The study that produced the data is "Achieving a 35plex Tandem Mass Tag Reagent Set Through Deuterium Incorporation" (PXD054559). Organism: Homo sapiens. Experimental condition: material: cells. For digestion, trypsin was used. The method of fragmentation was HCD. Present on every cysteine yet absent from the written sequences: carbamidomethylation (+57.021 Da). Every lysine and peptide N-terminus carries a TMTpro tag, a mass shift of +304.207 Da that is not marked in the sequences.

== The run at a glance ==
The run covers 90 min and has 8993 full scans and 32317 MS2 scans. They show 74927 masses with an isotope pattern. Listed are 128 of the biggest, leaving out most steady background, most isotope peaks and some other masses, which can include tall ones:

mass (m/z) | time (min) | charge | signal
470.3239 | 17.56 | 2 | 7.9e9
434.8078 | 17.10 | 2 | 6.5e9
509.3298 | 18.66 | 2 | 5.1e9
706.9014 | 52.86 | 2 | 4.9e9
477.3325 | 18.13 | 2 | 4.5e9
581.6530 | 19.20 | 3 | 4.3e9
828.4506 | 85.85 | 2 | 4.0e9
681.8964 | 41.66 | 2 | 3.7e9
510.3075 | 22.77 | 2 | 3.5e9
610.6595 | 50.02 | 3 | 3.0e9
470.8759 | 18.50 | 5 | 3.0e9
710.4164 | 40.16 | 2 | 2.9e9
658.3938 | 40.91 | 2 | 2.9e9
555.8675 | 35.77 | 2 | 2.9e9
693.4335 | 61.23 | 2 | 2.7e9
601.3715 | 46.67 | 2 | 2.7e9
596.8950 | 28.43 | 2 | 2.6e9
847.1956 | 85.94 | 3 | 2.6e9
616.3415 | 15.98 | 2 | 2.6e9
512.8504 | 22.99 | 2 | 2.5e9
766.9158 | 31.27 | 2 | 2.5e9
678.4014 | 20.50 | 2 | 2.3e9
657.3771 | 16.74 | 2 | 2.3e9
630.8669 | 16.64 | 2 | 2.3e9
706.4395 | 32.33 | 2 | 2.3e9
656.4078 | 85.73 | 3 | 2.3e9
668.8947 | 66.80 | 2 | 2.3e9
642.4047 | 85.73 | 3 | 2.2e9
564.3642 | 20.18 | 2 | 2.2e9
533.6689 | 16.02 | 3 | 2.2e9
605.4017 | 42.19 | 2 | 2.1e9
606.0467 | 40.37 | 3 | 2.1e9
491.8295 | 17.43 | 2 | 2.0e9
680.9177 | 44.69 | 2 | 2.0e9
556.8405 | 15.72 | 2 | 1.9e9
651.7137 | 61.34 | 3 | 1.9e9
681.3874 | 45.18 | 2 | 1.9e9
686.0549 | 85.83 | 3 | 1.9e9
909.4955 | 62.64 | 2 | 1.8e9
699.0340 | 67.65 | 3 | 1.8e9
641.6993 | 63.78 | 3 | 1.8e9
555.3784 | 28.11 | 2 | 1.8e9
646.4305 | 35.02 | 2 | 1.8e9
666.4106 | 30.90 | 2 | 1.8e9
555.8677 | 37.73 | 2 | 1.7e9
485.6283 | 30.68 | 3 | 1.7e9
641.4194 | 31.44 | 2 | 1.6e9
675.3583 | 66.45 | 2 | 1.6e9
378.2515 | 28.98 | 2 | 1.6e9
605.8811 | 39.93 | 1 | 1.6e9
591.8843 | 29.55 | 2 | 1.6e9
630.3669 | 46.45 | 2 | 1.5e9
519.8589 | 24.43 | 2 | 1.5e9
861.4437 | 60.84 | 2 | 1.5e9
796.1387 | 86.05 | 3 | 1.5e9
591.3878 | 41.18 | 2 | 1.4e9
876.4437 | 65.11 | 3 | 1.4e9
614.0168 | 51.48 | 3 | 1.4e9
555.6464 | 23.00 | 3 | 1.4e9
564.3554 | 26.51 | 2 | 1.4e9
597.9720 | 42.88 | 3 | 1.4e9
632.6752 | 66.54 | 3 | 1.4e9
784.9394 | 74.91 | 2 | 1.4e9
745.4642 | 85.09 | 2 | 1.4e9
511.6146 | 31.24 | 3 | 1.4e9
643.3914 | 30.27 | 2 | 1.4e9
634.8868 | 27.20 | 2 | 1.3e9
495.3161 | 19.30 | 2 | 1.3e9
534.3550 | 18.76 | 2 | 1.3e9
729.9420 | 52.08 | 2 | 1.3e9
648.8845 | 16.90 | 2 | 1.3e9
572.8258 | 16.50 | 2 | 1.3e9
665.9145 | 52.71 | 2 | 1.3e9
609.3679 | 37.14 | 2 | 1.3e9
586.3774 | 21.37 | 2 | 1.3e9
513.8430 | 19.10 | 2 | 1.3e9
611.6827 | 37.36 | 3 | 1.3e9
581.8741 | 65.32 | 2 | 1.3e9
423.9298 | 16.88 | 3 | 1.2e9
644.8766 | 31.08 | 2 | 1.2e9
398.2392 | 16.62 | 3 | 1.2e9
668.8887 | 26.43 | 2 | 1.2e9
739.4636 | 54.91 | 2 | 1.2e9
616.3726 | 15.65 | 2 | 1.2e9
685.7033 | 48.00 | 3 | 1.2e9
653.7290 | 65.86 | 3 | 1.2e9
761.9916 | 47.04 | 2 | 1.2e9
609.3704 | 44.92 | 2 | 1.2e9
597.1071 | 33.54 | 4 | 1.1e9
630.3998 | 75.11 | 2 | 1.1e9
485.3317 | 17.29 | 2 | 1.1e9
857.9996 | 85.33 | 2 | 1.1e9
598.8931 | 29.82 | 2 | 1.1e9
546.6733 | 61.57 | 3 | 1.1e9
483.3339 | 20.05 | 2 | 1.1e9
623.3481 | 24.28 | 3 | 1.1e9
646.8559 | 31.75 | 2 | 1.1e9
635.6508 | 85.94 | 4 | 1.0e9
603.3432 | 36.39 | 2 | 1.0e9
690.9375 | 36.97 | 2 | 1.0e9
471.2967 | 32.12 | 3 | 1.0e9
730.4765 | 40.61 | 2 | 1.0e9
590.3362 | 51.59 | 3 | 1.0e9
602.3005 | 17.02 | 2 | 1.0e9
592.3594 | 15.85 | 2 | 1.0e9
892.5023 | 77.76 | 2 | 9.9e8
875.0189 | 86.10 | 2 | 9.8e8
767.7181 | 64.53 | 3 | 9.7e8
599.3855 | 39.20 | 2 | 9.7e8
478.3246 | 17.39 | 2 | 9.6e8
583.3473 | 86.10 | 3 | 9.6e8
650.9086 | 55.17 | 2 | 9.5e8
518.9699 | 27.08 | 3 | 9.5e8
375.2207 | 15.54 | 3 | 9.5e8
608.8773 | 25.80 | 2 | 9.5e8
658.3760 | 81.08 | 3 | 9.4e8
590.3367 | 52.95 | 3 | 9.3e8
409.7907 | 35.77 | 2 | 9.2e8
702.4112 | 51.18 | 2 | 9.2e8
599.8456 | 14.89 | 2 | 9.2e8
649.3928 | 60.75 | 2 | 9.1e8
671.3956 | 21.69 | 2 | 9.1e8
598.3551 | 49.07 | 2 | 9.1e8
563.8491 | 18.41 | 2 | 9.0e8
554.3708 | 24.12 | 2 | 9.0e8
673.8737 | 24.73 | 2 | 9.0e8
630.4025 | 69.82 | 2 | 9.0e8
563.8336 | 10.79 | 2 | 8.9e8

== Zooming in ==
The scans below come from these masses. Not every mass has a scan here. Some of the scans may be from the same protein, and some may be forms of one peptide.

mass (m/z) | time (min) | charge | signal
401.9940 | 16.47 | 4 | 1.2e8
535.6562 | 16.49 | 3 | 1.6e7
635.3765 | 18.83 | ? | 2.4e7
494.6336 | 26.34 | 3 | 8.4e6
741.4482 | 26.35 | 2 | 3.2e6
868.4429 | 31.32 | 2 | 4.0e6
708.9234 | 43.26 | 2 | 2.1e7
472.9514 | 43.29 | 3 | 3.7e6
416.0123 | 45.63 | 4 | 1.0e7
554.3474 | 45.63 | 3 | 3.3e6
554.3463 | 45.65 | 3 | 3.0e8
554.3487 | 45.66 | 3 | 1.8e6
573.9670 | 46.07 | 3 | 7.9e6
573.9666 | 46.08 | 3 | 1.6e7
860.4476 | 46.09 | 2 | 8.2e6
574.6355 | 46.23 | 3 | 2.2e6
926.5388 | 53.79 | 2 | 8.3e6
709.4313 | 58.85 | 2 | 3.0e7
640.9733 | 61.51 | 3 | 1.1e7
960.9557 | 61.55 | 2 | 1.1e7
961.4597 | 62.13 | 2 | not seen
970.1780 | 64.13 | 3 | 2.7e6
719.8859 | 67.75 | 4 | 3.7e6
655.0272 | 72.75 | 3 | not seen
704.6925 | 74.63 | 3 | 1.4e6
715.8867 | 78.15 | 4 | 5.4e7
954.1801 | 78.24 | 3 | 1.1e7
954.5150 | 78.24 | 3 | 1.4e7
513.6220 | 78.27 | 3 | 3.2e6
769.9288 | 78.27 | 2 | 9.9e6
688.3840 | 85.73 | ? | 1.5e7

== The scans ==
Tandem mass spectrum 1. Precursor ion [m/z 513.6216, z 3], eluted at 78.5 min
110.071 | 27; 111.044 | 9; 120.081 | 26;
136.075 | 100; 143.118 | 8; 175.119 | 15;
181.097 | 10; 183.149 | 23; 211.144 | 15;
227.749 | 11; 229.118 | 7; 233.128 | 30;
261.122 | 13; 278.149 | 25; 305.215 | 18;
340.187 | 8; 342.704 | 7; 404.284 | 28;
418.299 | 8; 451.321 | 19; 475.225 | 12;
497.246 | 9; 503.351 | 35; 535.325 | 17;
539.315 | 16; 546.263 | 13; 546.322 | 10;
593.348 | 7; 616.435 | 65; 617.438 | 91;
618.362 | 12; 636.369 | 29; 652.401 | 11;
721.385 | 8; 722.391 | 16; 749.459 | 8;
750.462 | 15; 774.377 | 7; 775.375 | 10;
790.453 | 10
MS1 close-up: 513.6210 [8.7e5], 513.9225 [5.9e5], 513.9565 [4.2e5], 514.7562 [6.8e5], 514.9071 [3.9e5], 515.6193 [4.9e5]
Peptide matches:
  FSLIDLAGNER (confidence 90%)
Protein: Kinesin-like protein KIF2A (KIF2A, O00139)
Peak labels: 120.081 -> imm. F | 175.119 -> y1 | 305.215 -> cleaved tag | 475.225 -> y4 | 539.315 -> b2 | 546.263 -> y5 | 652.401 -> b3 | 774.377 -> y7

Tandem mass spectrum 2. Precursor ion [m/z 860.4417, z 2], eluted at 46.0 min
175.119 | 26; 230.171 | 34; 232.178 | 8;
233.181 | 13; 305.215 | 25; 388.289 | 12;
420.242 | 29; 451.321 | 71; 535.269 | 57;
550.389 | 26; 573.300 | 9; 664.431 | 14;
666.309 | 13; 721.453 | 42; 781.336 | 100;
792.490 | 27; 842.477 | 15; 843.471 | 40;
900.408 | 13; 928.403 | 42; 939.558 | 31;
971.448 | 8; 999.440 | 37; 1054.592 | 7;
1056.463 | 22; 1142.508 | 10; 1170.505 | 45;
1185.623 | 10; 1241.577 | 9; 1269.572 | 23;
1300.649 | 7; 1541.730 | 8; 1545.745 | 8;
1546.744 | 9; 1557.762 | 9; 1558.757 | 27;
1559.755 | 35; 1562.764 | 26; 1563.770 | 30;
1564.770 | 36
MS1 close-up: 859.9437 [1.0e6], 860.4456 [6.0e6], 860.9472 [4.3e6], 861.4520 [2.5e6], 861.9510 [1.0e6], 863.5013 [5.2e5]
Peptide matches:
  DDMDFAGNVK (confidence 90%)
Protein: CCAAT/enhancer-binding protein zeta (CEBPZ, Q03701)
Peak labels: 305.215 -> cleaved tag | 420.242 -> b1 | 451.321 -> y1 | 535.269 -> b2 | 550.389 -> y2 | 664.431 -> y3 | 666.309 -> b3 | 721.453 -> y4 | 781.336 -> b4 | 792.490 -> y5 | 900.408 -> a5 | 928.403 -> b5 | 939.558 -> y6 | 971.448 -> a6 | 999.440 -> b6 | 1054.592 -> y7 | 1056.463 -> b7 | 1142.508 -> a8 | 1170.505 -> b8 | 1185.623 -> y8 | 1241.577 -> a9 | 1269.572 -> b9 | 1300.649 -> y9

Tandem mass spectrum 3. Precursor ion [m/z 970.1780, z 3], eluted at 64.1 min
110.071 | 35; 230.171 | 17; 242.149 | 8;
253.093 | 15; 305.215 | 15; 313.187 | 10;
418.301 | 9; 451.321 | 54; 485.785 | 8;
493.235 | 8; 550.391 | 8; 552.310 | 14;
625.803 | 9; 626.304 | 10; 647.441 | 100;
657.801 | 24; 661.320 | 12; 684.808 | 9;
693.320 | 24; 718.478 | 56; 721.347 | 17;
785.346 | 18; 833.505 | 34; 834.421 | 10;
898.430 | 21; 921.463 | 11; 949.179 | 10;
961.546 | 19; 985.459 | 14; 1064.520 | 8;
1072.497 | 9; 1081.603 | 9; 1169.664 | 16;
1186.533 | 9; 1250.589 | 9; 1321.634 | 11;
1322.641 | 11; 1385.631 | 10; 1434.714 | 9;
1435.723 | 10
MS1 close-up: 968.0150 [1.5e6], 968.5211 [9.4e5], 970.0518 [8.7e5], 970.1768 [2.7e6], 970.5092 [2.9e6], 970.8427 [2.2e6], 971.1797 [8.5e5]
Peptide matches:
  M(+15.99)W(+31.99)DLSSNQAIQIAQHDAPVK (confidence 90%)
Protein: mRNA export factor RAE1 (RAE1, P78406)
Peak labels: 110.071 -> imm. H | 242.149 -> int. IQ | 253.093 -> int. HD | 305.215 -> cleaved tag | 313.187 -> int. QAI | 451.321 -> y1 | 485.785 -> y6 2+ | 550.391 -> y2 | 647.441 -> y3 | 718.478 -> y4 | 721.347 -> b3-CH4SO | 785.346 -> b3 | 833.505 -> y5 | 898.430 -> b4 | 921.463 -> b5-CH4SO | 985.459 -> b5 | 1072.497 -> b6 | 1081.603 -> y7-NH3 | 1169.664 -> y8 | 1186.533 -> b7 | 1250.589 -> b8-CH4SO | 1321.634 -> b9-CH4SO | 1322.641 -> b9-CH4SO 13C | 1385.631 -> b9 | 1434.714 -> b10-CH4SO | 1435.723 -> b10-CH4SO 13C

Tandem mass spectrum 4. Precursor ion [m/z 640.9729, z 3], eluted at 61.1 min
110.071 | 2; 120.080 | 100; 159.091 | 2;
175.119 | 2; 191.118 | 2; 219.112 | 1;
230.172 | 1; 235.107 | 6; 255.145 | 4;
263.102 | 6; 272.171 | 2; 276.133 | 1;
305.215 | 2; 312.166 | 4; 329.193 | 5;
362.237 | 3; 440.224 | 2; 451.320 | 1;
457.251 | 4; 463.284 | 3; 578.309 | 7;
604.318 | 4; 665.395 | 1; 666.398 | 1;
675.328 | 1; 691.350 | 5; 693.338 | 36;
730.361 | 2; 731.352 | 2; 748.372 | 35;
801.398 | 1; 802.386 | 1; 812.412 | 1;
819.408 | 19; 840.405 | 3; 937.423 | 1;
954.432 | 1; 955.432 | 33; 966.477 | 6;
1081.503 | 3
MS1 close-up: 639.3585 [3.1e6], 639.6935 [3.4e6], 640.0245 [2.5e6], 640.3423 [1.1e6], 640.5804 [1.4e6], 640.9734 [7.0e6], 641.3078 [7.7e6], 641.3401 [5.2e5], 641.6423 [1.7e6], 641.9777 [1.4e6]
Peptide matches:
  GTDDFDFAGSFQGPR (confidence 99%)
Protein: CCAAT/enhancer-binding protein zeta (CEBPZ, Q03701)
Peak labels: 120.080 -> imm. F | 175.119 -> y1 | 191.118 -> int. FA-CO | 219.112 -> int. FA | 235.107 -> int. SF | 255.145 -> y2-NH3 | 263.102 -> int. DF | 272.171 -> y2 | 276.133 -> int. FQ | 305.215 -> cleaved tag | 312.166 -> y3-NH3 | 329.193 -> y3 | 362.237 -> b1 | 440.224 -> y4-NH3 | 457.251 -> y4 | 463.284 -> b2 | 578.309 -> b3 | 604.318 -> y5 | 675.328 -> b4-H2O | 691.350 -> y6 | 693.338 -> b4 | 730.361 -> y7-H2O | 731.352 -> y7-NH3 | 748.372 -> y7 | 801.398 -> y8-H2O | 802.386 -> y8-NH3 | 812.412 -> a5 | 819.408 -> y8 | 840.405 -> b5 | 937.423 -> b6-H2O | 955.432 -> b6 | 966.477 -> y9 | 1081.503 -> y10

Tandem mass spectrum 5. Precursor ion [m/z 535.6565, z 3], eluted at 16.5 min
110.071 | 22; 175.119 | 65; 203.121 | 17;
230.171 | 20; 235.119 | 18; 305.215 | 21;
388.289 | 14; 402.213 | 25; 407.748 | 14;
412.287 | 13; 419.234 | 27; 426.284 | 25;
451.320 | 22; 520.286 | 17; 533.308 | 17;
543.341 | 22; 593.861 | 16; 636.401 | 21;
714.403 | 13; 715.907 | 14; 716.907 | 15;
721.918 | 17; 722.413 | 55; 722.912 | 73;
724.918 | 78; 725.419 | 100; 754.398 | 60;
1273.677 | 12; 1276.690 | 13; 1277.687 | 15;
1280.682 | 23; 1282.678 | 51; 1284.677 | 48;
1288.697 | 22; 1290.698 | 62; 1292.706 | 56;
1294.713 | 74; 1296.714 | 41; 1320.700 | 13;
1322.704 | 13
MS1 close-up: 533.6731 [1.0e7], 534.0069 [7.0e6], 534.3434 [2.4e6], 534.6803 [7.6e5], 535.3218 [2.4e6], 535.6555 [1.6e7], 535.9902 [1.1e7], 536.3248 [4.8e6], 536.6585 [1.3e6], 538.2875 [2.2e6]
Peptide matches:
  NKPHTPFR (confidence 95%)
Protein: Kinesin-like protein KIF2A (KIF2A, O00139) (or a close relative)
Peak labels: 110.071 -> imm. H | 175.119 -> y1 | 305.215 -> cleaved tag | 402.213 -> y3-NH3 | 419.234 -> y3 | 426.284 -> b2 2+ | 520.286 -> y4 | 543.341 -> b4 2+ | 593.861 -> b5 2+ | 754.398 -> y6

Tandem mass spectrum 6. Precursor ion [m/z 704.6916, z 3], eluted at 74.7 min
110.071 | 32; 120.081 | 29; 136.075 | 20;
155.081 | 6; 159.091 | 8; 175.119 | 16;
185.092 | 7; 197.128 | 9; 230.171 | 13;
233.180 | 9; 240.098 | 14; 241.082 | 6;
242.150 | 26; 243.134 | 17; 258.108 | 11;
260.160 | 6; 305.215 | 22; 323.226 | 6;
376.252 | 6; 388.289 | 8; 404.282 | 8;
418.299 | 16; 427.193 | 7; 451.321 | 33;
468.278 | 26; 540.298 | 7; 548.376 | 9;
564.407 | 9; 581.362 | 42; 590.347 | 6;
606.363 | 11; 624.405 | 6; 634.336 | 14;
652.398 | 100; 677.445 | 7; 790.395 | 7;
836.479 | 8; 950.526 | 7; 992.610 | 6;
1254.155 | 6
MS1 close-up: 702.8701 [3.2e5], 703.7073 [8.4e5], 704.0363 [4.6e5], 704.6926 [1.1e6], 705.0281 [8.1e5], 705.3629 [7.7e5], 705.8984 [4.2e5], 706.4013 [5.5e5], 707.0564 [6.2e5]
Peptide matches:
  YLAPSNQSVEQEAMQL (confidence 90%)
Protein: GPN-loop GTPase 2 (GPN2, Q9H9Y4)
Peak labels: 136.075 -> imm. Y | 242.150 -> y2-H2O | 243.134 -> y2-NH3 | 260.160 -> y2 | 305.215 -> cleaved tag | 427.193 -> int. PSNQ | 468.278 -> b1 | 581.362 -> b2 | 624.405 -> a3 | 652.398 -> b3 | 836.479 -> b5 | 950.526 -> b6

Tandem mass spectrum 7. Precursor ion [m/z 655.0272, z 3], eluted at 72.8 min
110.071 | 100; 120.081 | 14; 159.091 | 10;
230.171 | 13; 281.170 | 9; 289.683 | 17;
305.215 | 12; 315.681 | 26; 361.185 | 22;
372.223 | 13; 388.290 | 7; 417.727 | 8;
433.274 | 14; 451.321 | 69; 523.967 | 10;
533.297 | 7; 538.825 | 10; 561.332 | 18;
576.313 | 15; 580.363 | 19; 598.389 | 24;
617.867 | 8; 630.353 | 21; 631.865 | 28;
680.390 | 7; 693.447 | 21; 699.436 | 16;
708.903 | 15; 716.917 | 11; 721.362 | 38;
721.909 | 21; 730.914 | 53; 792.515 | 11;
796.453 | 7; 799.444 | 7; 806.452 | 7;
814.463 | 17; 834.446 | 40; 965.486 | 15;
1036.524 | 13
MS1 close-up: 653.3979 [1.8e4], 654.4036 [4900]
Peptide matches:
  QQCLMALDTFK (confidence 99%)
Protein: CCAAT/enhancer-binding protein zeta (CEBPZ, Q03701)
Peak labels: 120.081 -> imm. F | 305.215 -> cleaved tag | 433.274 -> b1 | 451.321 -> y1 | 561.332 -> b2 | 598.389 -> y2 | 699.436 -> y3 | 721.362 -> b3 | 796.453 -> y4-H2O | 806.452 -> a4 | 814.463 -> y4 | 834.446 -> b4 | 965.486 -> b5 | 1036.524 -> b6

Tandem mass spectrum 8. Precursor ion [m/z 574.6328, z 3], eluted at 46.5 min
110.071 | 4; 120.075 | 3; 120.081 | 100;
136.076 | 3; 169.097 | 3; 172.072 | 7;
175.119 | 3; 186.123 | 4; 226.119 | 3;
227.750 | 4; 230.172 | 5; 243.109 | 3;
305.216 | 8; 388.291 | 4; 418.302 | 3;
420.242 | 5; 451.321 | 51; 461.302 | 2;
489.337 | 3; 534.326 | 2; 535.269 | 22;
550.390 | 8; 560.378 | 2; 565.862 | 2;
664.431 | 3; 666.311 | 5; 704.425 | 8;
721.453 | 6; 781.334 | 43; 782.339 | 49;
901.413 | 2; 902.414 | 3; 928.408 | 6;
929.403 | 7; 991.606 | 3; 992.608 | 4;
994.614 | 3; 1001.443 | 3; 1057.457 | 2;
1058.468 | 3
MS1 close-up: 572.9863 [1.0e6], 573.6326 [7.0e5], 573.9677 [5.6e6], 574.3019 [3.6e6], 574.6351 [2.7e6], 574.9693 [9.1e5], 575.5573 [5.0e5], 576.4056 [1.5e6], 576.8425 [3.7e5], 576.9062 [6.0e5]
Peptide matches:
  DDMDFAGNVK isolated at M+2 (confidence 90%)
Protein: CCAAT/enhancer-binding protein zeta (CEBPZ, Q03701)
Peak labels: 120.081 -> imm. F | 172.072 -> int. GN | 243.109 -> int. AGN | 305.216 -> cleaved tag | 420.242 -> b1 | 451.321 -> y1 | 535.269 -> b2 | 550.390 -> y2 | 664.431 -> y3 | 666.311 -> b3 | 704.425 -> y4-NH3 | 721.453 -> y4 | 781.334 -> b4 | 782.339 -> b4 13C | 928.408 -> b5 | 929.403 -> b5 13C

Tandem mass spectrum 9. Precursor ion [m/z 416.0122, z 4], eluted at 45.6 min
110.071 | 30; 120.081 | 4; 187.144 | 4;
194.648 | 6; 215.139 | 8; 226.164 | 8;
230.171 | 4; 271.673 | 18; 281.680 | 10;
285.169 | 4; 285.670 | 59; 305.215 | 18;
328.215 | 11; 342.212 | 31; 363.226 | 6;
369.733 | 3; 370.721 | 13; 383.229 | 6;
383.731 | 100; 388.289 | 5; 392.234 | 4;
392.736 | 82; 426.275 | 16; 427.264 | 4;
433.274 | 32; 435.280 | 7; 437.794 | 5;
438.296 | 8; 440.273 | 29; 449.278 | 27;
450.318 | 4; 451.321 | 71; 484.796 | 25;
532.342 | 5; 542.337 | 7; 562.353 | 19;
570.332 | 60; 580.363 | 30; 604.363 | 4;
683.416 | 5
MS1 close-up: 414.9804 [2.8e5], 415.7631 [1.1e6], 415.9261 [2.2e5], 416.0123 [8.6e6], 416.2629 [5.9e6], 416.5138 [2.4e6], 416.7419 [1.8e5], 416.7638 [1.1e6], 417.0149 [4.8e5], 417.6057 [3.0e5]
Peptide matches:
  QHITLALEK (confidence 99%)
Protein: MICOS complex subunit MIC60 (IMMT, Q16891)
Peak labels: 110.071 -> imm. H | 187.144 -> int. IT-CO | 215.139 -> int. IT | 226.164 -> y1 2+ | 281.680 -> y2-H2O 2+ | 285.670 -> b2 2+ | 305.215 -> cleaved tag | 342.212 -> b3 2+ | 383.731 -> b4-H2O 2+ | 392.736 -> b4 2+ | 433.274 -> b1 | 440.273 -> b5-H2O 2+ | 449.278 -> b5 2+ | 451.321 -> y1 | 484.796 -> b6 2+ | 542.337 -> a2 | 562.353 -> y2-H2O | 570.332 -> b2 | 580.363 -> y2 | 683.416 -> b3

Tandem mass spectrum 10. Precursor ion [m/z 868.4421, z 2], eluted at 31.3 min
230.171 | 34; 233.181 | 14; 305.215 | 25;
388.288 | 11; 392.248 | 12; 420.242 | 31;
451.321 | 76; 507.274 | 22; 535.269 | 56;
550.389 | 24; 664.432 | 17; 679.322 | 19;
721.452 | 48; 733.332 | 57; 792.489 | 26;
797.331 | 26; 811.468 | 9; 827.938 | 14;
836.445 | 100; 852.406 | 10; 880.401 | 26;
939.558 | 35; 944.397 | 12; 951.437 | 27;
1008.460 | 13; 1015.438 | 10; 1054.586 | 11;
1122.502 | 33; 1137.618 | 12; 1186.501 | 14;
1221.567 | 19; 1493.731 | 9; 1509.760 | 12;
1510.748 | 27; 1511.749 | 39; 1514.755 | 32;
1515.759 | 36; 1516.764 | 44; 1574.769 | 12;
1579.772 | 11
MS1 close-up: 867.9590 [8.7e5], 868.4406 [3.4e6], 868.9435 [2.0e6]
Against scan 2, the neutral mass is about 16.00 Da heavier. Shared peaks include scan 2's b2, y1, y2, y3, y4, y5, y6 and y7. Shifted by that mass: scan 2's b4 to 797.331, b5 to 944.397, b6 to 1015.438, b8 to 1186.501.
Peptide matches:
  DDM(+15.99)DFAGNVK (confidence 99%)
Protein: CCAAT/enhancer-binding protein zeta (CEBPZ, Q03701)
Peak labels: 305.215 -> cleaved tag | 392.248 -> a1 | 420.242 -> b1 | 451.321 -> y1 | 507.274 -> a2 | 535.269 -> b2 | 550.389 -> y2 | 664.432 -> y3 | 721.452 -> y4 | 733.332 -> b4-CH4SO | 792.489 -> y5 | 797.331 -> b4 | 836.445 -> parent-CH4SO 2+ | 880.401 -> b5-CH4SO | 939.558 -> y6 | 944.397 -> b5 | 951.437 -> b6-CH4SO | 1008.460 -> b7-CH4SO | 1015.438 -> b6 | 1054.586 -> y7 | 1122.502 -> b8-CH4SO | 1137.618 -> y8-CH4SO | 1186.501 -> b8 | 1221.567 -> b9-CH4SO

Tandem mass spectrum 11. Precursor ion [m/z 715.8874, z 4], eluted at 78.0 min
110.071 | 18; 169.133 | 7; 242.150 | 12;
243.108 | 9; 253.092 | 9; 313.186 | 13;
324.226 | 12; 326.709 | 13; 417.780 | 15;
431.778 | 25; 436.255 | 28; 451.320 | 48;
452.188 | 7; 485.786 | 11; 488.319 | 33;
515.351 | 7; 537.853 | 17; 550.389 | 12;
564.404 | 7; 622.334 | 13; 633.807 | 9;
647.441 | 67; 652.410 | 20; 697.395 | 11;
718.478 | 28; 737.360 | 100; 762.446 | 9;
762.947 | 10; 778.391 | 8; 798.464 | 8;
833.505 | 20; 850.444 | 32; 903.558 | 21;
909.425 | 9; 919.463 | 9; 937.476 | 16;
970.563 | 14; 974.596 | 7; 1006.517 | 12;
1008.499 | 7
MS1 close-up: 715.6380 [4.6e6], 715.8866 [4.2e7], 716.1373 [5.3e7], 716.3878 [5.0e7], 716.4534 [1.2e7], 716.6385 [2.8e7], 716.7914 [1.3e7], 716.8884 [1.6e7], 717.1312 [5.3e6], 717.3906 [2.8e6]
Relative to scan 3, the neutral mass is about 47.99 Da lighter. The peaks in common include that scan's y1, y2, y3, y4, y5 and y6 2+. Moved by the same mass: that scan's b3 to 737.360, b4 to 850.444, b5 to 937.476.
Peptide matches:
  MWDLSSNQAIQIAQHDAPVK (confidence 99%)
Protein: mRNA export factor RAE1 (RAE1, P78406)
Peak labels: 110.071 -> imm. H | 242.150 -> int. IQ | 243.108 -> int. NQ | 253.092 -> int. HD | 313.186 -> int. QAI | 324.226 -> y3 2+ | 436.255 -> b1 | 451.320 -> y1 | 452.188 -> int. AQHD | 485.786 -> y6 2+ | 550.389 -> y2 | 622.334 -> b2 | 647.441 -> y3 | 697.395 -> y10-NH3 2+ | 718.478 -> y4 | 737.360 -> b3 | 762.446 -> y11 2+ | 762.947 -> y11 2+ 13C | 833.505 -> y5 | 850.444 -> b4 | 919.463 -> b5-H2O | 937.476 -> b5 | 970.563 -> y6

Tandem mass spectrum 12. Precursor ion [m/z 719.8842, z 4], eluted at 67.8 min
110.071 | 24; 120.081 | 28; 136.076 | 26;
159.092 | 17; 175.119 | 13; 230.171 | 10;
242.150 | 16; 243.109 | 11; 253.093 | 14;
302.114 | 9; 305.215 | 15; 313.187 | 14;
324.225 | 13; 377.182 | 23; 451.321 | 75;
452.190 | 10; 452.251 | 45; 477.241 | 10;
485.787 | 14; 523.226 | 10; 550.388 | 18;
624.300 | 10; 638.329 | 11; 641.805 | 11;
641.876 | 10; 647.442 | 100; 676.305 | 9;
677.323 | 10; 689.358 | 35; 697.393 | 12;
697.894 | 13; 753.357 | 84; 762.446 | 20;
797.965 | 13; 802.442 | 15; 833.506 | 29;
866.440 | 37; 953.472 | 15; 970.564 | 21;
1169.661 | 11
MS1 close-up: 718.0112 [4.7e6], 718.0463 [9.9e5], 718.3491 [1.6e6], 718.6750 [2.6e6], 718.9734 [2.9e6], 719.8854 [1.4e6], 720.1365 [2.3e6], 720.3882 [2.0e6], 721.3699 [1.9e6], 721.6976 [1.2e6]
Against scan 11, the neutral mass is about 15.99 Da heavier. Shared peaks include scan 11's y1, y2, y3, y3 2+, y5, y6, y6 2+ and y11 2+. Shifted by that mass: that scan's b1 to 452.251, b2 to 638.329, b3 to 753.357, b4 to 866.440, b5 to 953.472.
Peptide matches:
  M(+15.99)WDLSSNQAIQIAQHDAPVK (confidence 99%)
Protein: mRNA export factor RAE1 (RAE1, P78406)
Peak labels: 110.071 -> imm. H | 159.092 -> imm. W | 242.150 -> int. IQ | 243.109 -> int. NQ | 253.093 -> int. HD | 302.114 -> int. WD | 305.215 -> cleaved tag | 313.187 -> int. QAI | 324.225 -> y3 2+ | 451.321 -> y1 | 452.190 -> int. AQHD | 452.251 -> b1 | 485.787 -> y6 2+ | 550.388 -> y2 | 638.329 -> b2 | 641.876 -> y9 2+ | 647.442 -> y3 | 689.358 -> b3-CH4SO | 697.393 -> y10-NH3 2+ | 697.894 -> y10-NH3 2+ 13C | 753.357 -> b3 | 762.446 -> y11 2+ | 797.965 -> y12 2+ | 802.442 -> b4-CH4SO | 833.506 -> y5 | 866.440 -> b4 | 953.472 -> b5 | 970.564 -> y6 | 1169.661 -> y8

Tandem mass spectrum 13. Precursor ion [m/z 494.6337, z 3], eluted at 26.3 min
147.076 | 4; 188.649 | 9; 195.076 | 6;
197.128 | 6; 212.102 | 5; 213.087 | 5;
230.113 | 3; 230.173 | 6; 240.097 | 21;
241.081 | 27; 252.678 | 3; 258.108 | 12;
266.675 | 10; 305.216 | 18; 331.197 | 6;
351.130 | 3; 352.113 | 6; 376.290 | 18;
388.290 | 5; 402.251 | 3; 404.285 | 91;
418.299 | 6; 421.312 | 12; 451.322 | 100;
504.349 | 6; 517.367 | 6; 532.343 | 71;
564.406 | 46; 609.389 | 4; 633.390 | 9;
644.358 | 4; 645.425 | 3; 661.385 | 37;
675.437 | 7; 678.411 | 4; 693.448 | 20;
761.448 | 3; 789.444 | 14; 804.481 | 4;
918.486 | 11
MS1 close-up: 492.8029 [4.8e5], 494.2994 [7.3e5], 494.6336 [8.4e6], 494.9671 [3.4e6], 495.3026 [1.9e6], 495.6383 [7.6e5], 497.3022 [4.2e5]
Peptide matches:
  VQEQELK (confidence 99%)
Protein: MICOS complex subunit MIC60 (IMMT, Q16891)
Peak labels: 230.113 -> int. QE-CO | 240.097 -> int. QE-H2O | 258.108 -> int. QE | 305.216 -> cleaved tag | 376.290 -> a1 | 402.251 -> y4-H2O 2+ | 404.285 -> b1 | 451.322 -> y1 | 504.349 -> a2 | 532.343 -> b2 | 564.406 -> y2 | 633.390 -> a3 | 644.358 -> b3-NH3 | 661.385 -> b3 | 675.437 -> y3-H2O | 693.448 -> y3 | 761.448 -> a4 | 789.444 -> b4 | 804.481 -> y4-NH3 | 918.486 -> b5

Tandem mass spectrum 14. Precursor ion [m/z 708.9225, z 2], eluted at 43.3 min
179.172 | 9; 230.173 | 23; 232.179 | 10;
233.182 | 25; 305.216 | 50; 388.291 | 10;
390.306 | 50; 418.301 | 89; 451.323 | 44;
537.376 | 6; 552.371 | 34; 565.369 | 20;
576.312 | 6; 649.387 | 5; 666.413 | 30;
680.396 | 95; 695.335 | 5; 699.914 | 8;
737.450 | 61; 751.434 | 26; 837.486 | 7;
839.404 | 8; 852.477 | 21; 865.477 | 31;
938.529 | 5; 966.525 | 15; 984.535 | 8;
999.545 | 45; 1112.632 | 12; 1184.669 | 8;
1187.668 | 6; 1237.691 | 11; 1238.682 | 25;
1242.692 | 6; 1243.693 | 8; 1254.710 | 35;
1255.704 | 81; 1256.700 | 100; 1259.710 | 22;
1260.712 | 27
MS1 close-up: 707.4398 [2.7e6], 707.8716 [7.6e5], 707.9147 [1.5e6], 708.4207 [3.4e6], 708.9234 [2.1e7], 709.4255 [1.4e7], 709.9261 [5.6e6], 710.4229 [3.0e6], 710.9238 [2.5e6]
Peptide matches:
  IFDANTK (confidence 90%)
Peak labels: 305.216 -> cleaved tag | 390.306 -> a1 | 418.301 -> b1 | 451.323 -> y1 | 537.376 -> a2 | 552.371 -> y2 | 565.369 -> b2 | 649.387 -> y3-NH3 | 666.413 -> y3 | 680.396 -> b3 | 699.914 -> parent-H2O 2+ | 737.450 -> y4 | 751.434 -> b4 | 837.486 -> a5 | 852.477 -> y5 | 865.477 -> b5 | 938.529 -> a6 | 966.525 -> b6 | 999.545 -> y6

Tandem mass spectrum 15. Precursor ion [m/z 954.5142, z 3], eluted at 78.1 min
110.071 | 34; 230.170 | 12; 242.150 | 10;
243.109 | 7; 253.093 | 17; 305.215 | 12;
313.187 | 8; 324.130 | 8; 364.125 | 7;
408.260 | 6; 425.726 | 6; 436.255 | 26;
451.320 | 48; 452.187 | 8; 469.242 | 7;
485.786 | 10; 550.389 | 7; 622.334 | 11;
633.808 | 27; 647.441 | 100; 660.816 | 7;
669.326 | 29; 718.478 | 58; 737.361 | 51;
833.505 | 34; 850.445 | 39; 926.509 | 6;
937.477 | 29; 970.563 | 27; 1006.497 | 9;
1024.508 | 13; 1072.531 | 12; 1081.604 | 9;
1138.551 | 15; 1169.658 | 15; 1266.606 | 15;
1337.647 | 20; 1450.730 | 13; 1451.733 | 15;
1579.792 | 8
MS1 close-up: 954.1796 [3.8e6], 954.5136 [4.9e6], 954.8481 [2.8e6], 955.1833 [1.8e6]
Peptide matches:
  MWDLSSNQAIQIAQHDAPVK isolated at M+1 (confidence 85%)
Protein: mRNA export factor RAE1 (RAE1, P78406)
Peak labels: 110.071 -> imm. H | 242.150 -> int. IQ | 243.109 -> int. NQ | 253.093 -> int. HD | 305.215 -> cleaved tag | 313.187 -> int. QAI | 324.130 -> int. HDA | 408.260 -> a1 | 436.255 -> b1 | 451.320 -> y1 | 452.187 -> int. AQHD | 485.786 -> y6 2+ | 550.389 -> y2 | 622.334 -> b2 | 647.441 -> y3 | 718.478 -> y4 | 737.361 -> b3 | 833.505 -> y5 | 850.445 -> b4 | 937.477 -> b5 | 970.563 -> y6 | 1006.497 -> b6-H2O | 1024.508 -> b6 | 1081.604 -> y7-NH3 | 1138.551 -> b7 | 1169.658 -> y8 | 1266.606 -> b8 | 1337.647 -> b9 | 1450.730 -> b10 | 1451.733 -> b10 13C

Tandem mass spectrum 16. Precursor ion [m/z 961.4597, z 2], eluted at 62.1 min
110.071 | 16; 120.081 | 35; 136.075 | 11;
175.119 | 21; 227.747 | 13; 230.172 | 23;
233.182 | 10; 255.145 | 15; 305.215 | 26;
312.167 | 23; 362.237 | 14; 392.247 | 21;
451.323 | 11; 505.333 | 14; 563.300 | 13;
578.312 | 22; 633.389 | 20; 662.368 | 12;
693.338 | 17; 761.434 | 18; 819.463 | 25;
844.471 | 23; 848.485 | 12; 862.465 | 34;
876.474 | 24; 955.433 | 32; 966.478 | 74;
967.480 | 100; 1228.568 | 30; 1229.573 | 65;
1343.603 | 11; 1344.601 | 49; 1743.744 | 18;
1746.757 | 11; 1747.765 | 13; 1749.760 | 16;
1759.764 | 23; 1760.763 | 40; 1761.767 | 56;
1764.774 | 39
Peptide matches:
  GTDDFDFAGSFQGPR isolated at M+1 (confidence 85%)
Protein: CCAAT/enhancer-binding protein zeta (CEBPZ, Q03701)
Peak labels: 120.081 -> imm. F | 175.119 -> y1 | 255.145 -> y2-NH3 | 305.215 -> cleaved tag | 312.167 -> y3-NH3 | 362.237 -> b1 | 578.312 -> b3 | 693.338 -> b4 | 955.433 -> b6 | 966.478 -> y9 | 967.480 -> y9 13C | 1228.568 -> y11 | 1229.573 -> y11 13C | 1343.603 -> y12 | 1344.601 -> y12 13C

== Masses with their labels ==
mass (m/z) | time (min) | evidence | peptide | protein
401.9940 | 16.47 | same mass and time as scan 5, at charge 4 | NKPHTPFR | KIF2A (or a close relative)
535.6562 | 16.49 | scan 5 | NKPHTPFR | KIF2A (or a close relative)
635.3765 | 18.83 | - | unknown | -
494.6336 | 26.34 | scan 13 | VQEQELK | IMMT
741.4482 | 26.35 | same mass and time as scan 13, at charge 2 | VQEQELK | IMMT
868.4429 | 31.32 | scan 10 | DDM(+15.99)DFAGNVK | CEBPZ
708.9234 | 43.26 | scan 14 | IFDANTK | -
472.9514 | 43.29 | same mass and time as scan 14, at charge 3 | IFDANTK | -
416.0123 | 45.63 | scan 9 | QHITLALEK | IMMT
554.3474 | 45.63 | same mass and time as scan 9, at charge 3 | QHITLALEK | IMMT
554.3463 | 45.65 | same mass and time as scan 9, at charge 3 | QHITLALEK | IMMT
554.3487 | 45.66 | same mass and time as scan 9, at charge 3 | QHITLALEK | IMMT
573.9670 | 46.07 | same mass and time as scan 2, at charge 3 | DDMDFAGNVK | CEBPZ
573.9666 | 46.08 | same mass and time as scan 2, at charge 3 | DDMDFAGNVK | CEBPZ
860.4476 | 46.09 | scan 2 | DDMDFAGNVK | CEBPZ
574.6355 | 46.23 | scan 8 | DDMDFAGNVK isolated at M+2 | CEBPZ
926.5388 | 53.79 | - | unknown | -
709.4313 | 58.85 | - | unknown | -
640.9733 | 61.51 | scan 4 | GTDDFDFAGSFQGPR | CEBPZ
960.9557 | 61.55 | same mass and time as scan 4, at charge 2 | GTDDFDFAGSFQGPR | CEBPZ
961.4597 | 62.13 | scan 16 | GTDDFDFAGSFQGPR isolated at M+1 | CEBPZ
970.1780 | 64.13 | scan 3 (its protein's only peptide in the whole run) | M(+15.99)W(+31.99)DLSSNQAIQIAQHDAPVK | RAE1 (rests on one peptide)
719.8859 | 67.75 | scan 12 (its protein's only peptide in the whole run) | M(+15.99)WDLSSNQAIQIAQHDAPVK | RAE1 (rests on one peptide)
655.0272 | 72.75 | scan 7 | QQCLMALDTFK | CEBPZ
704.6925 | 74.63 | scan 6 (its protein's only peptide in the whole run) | YLAPSNQSVEQEAMQL | GPN2 (rests on one peptide)
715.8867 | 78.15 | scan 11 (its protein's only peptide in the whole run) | MWDLSSNQAIQIAQHDAPVK | RAE1 (rests on one peptide)
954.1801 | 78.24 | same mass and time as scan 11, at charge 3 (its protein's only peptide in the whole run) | MWDLSSNQAIQIAQHDAPVK | RAE1 (rests on one peptide)
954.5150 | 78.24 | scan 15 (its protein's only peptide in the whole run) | MWDLSSNQAIQIAQHDAPVK isolated at M+1 | RAE1 (rests on one peptide)
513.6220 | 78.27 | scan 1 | FSLIDLAGNER | KIF2A
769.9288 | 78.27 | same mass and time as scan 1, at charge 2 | FSLIDLAGNER | KIF2A
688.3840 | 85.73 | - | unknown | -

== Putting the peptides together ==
- Scans 1 and 5: 2 peptides of Kinesin-like protein KIF2A (KIF2A, O00139). These scans cover residues 453-463 and 498-505 of its 706 residues. 1 of the peptides could also come from a close relative.
- Scans 2, 4, 7, 8, 10 and 16: 3 peptides of CCAAT/enhancer-binding protein zeta (CEBPZ, Q03701). These scans cover residues 280-290, 862-871 and 950-964 of its 1054 residues.
- Scans 9 and 13: 2 peptides of MICOS complex subunit MIC60 (IMMT, Q16891). These scans cover residues 428-436 and 500-506 of its 758 residues.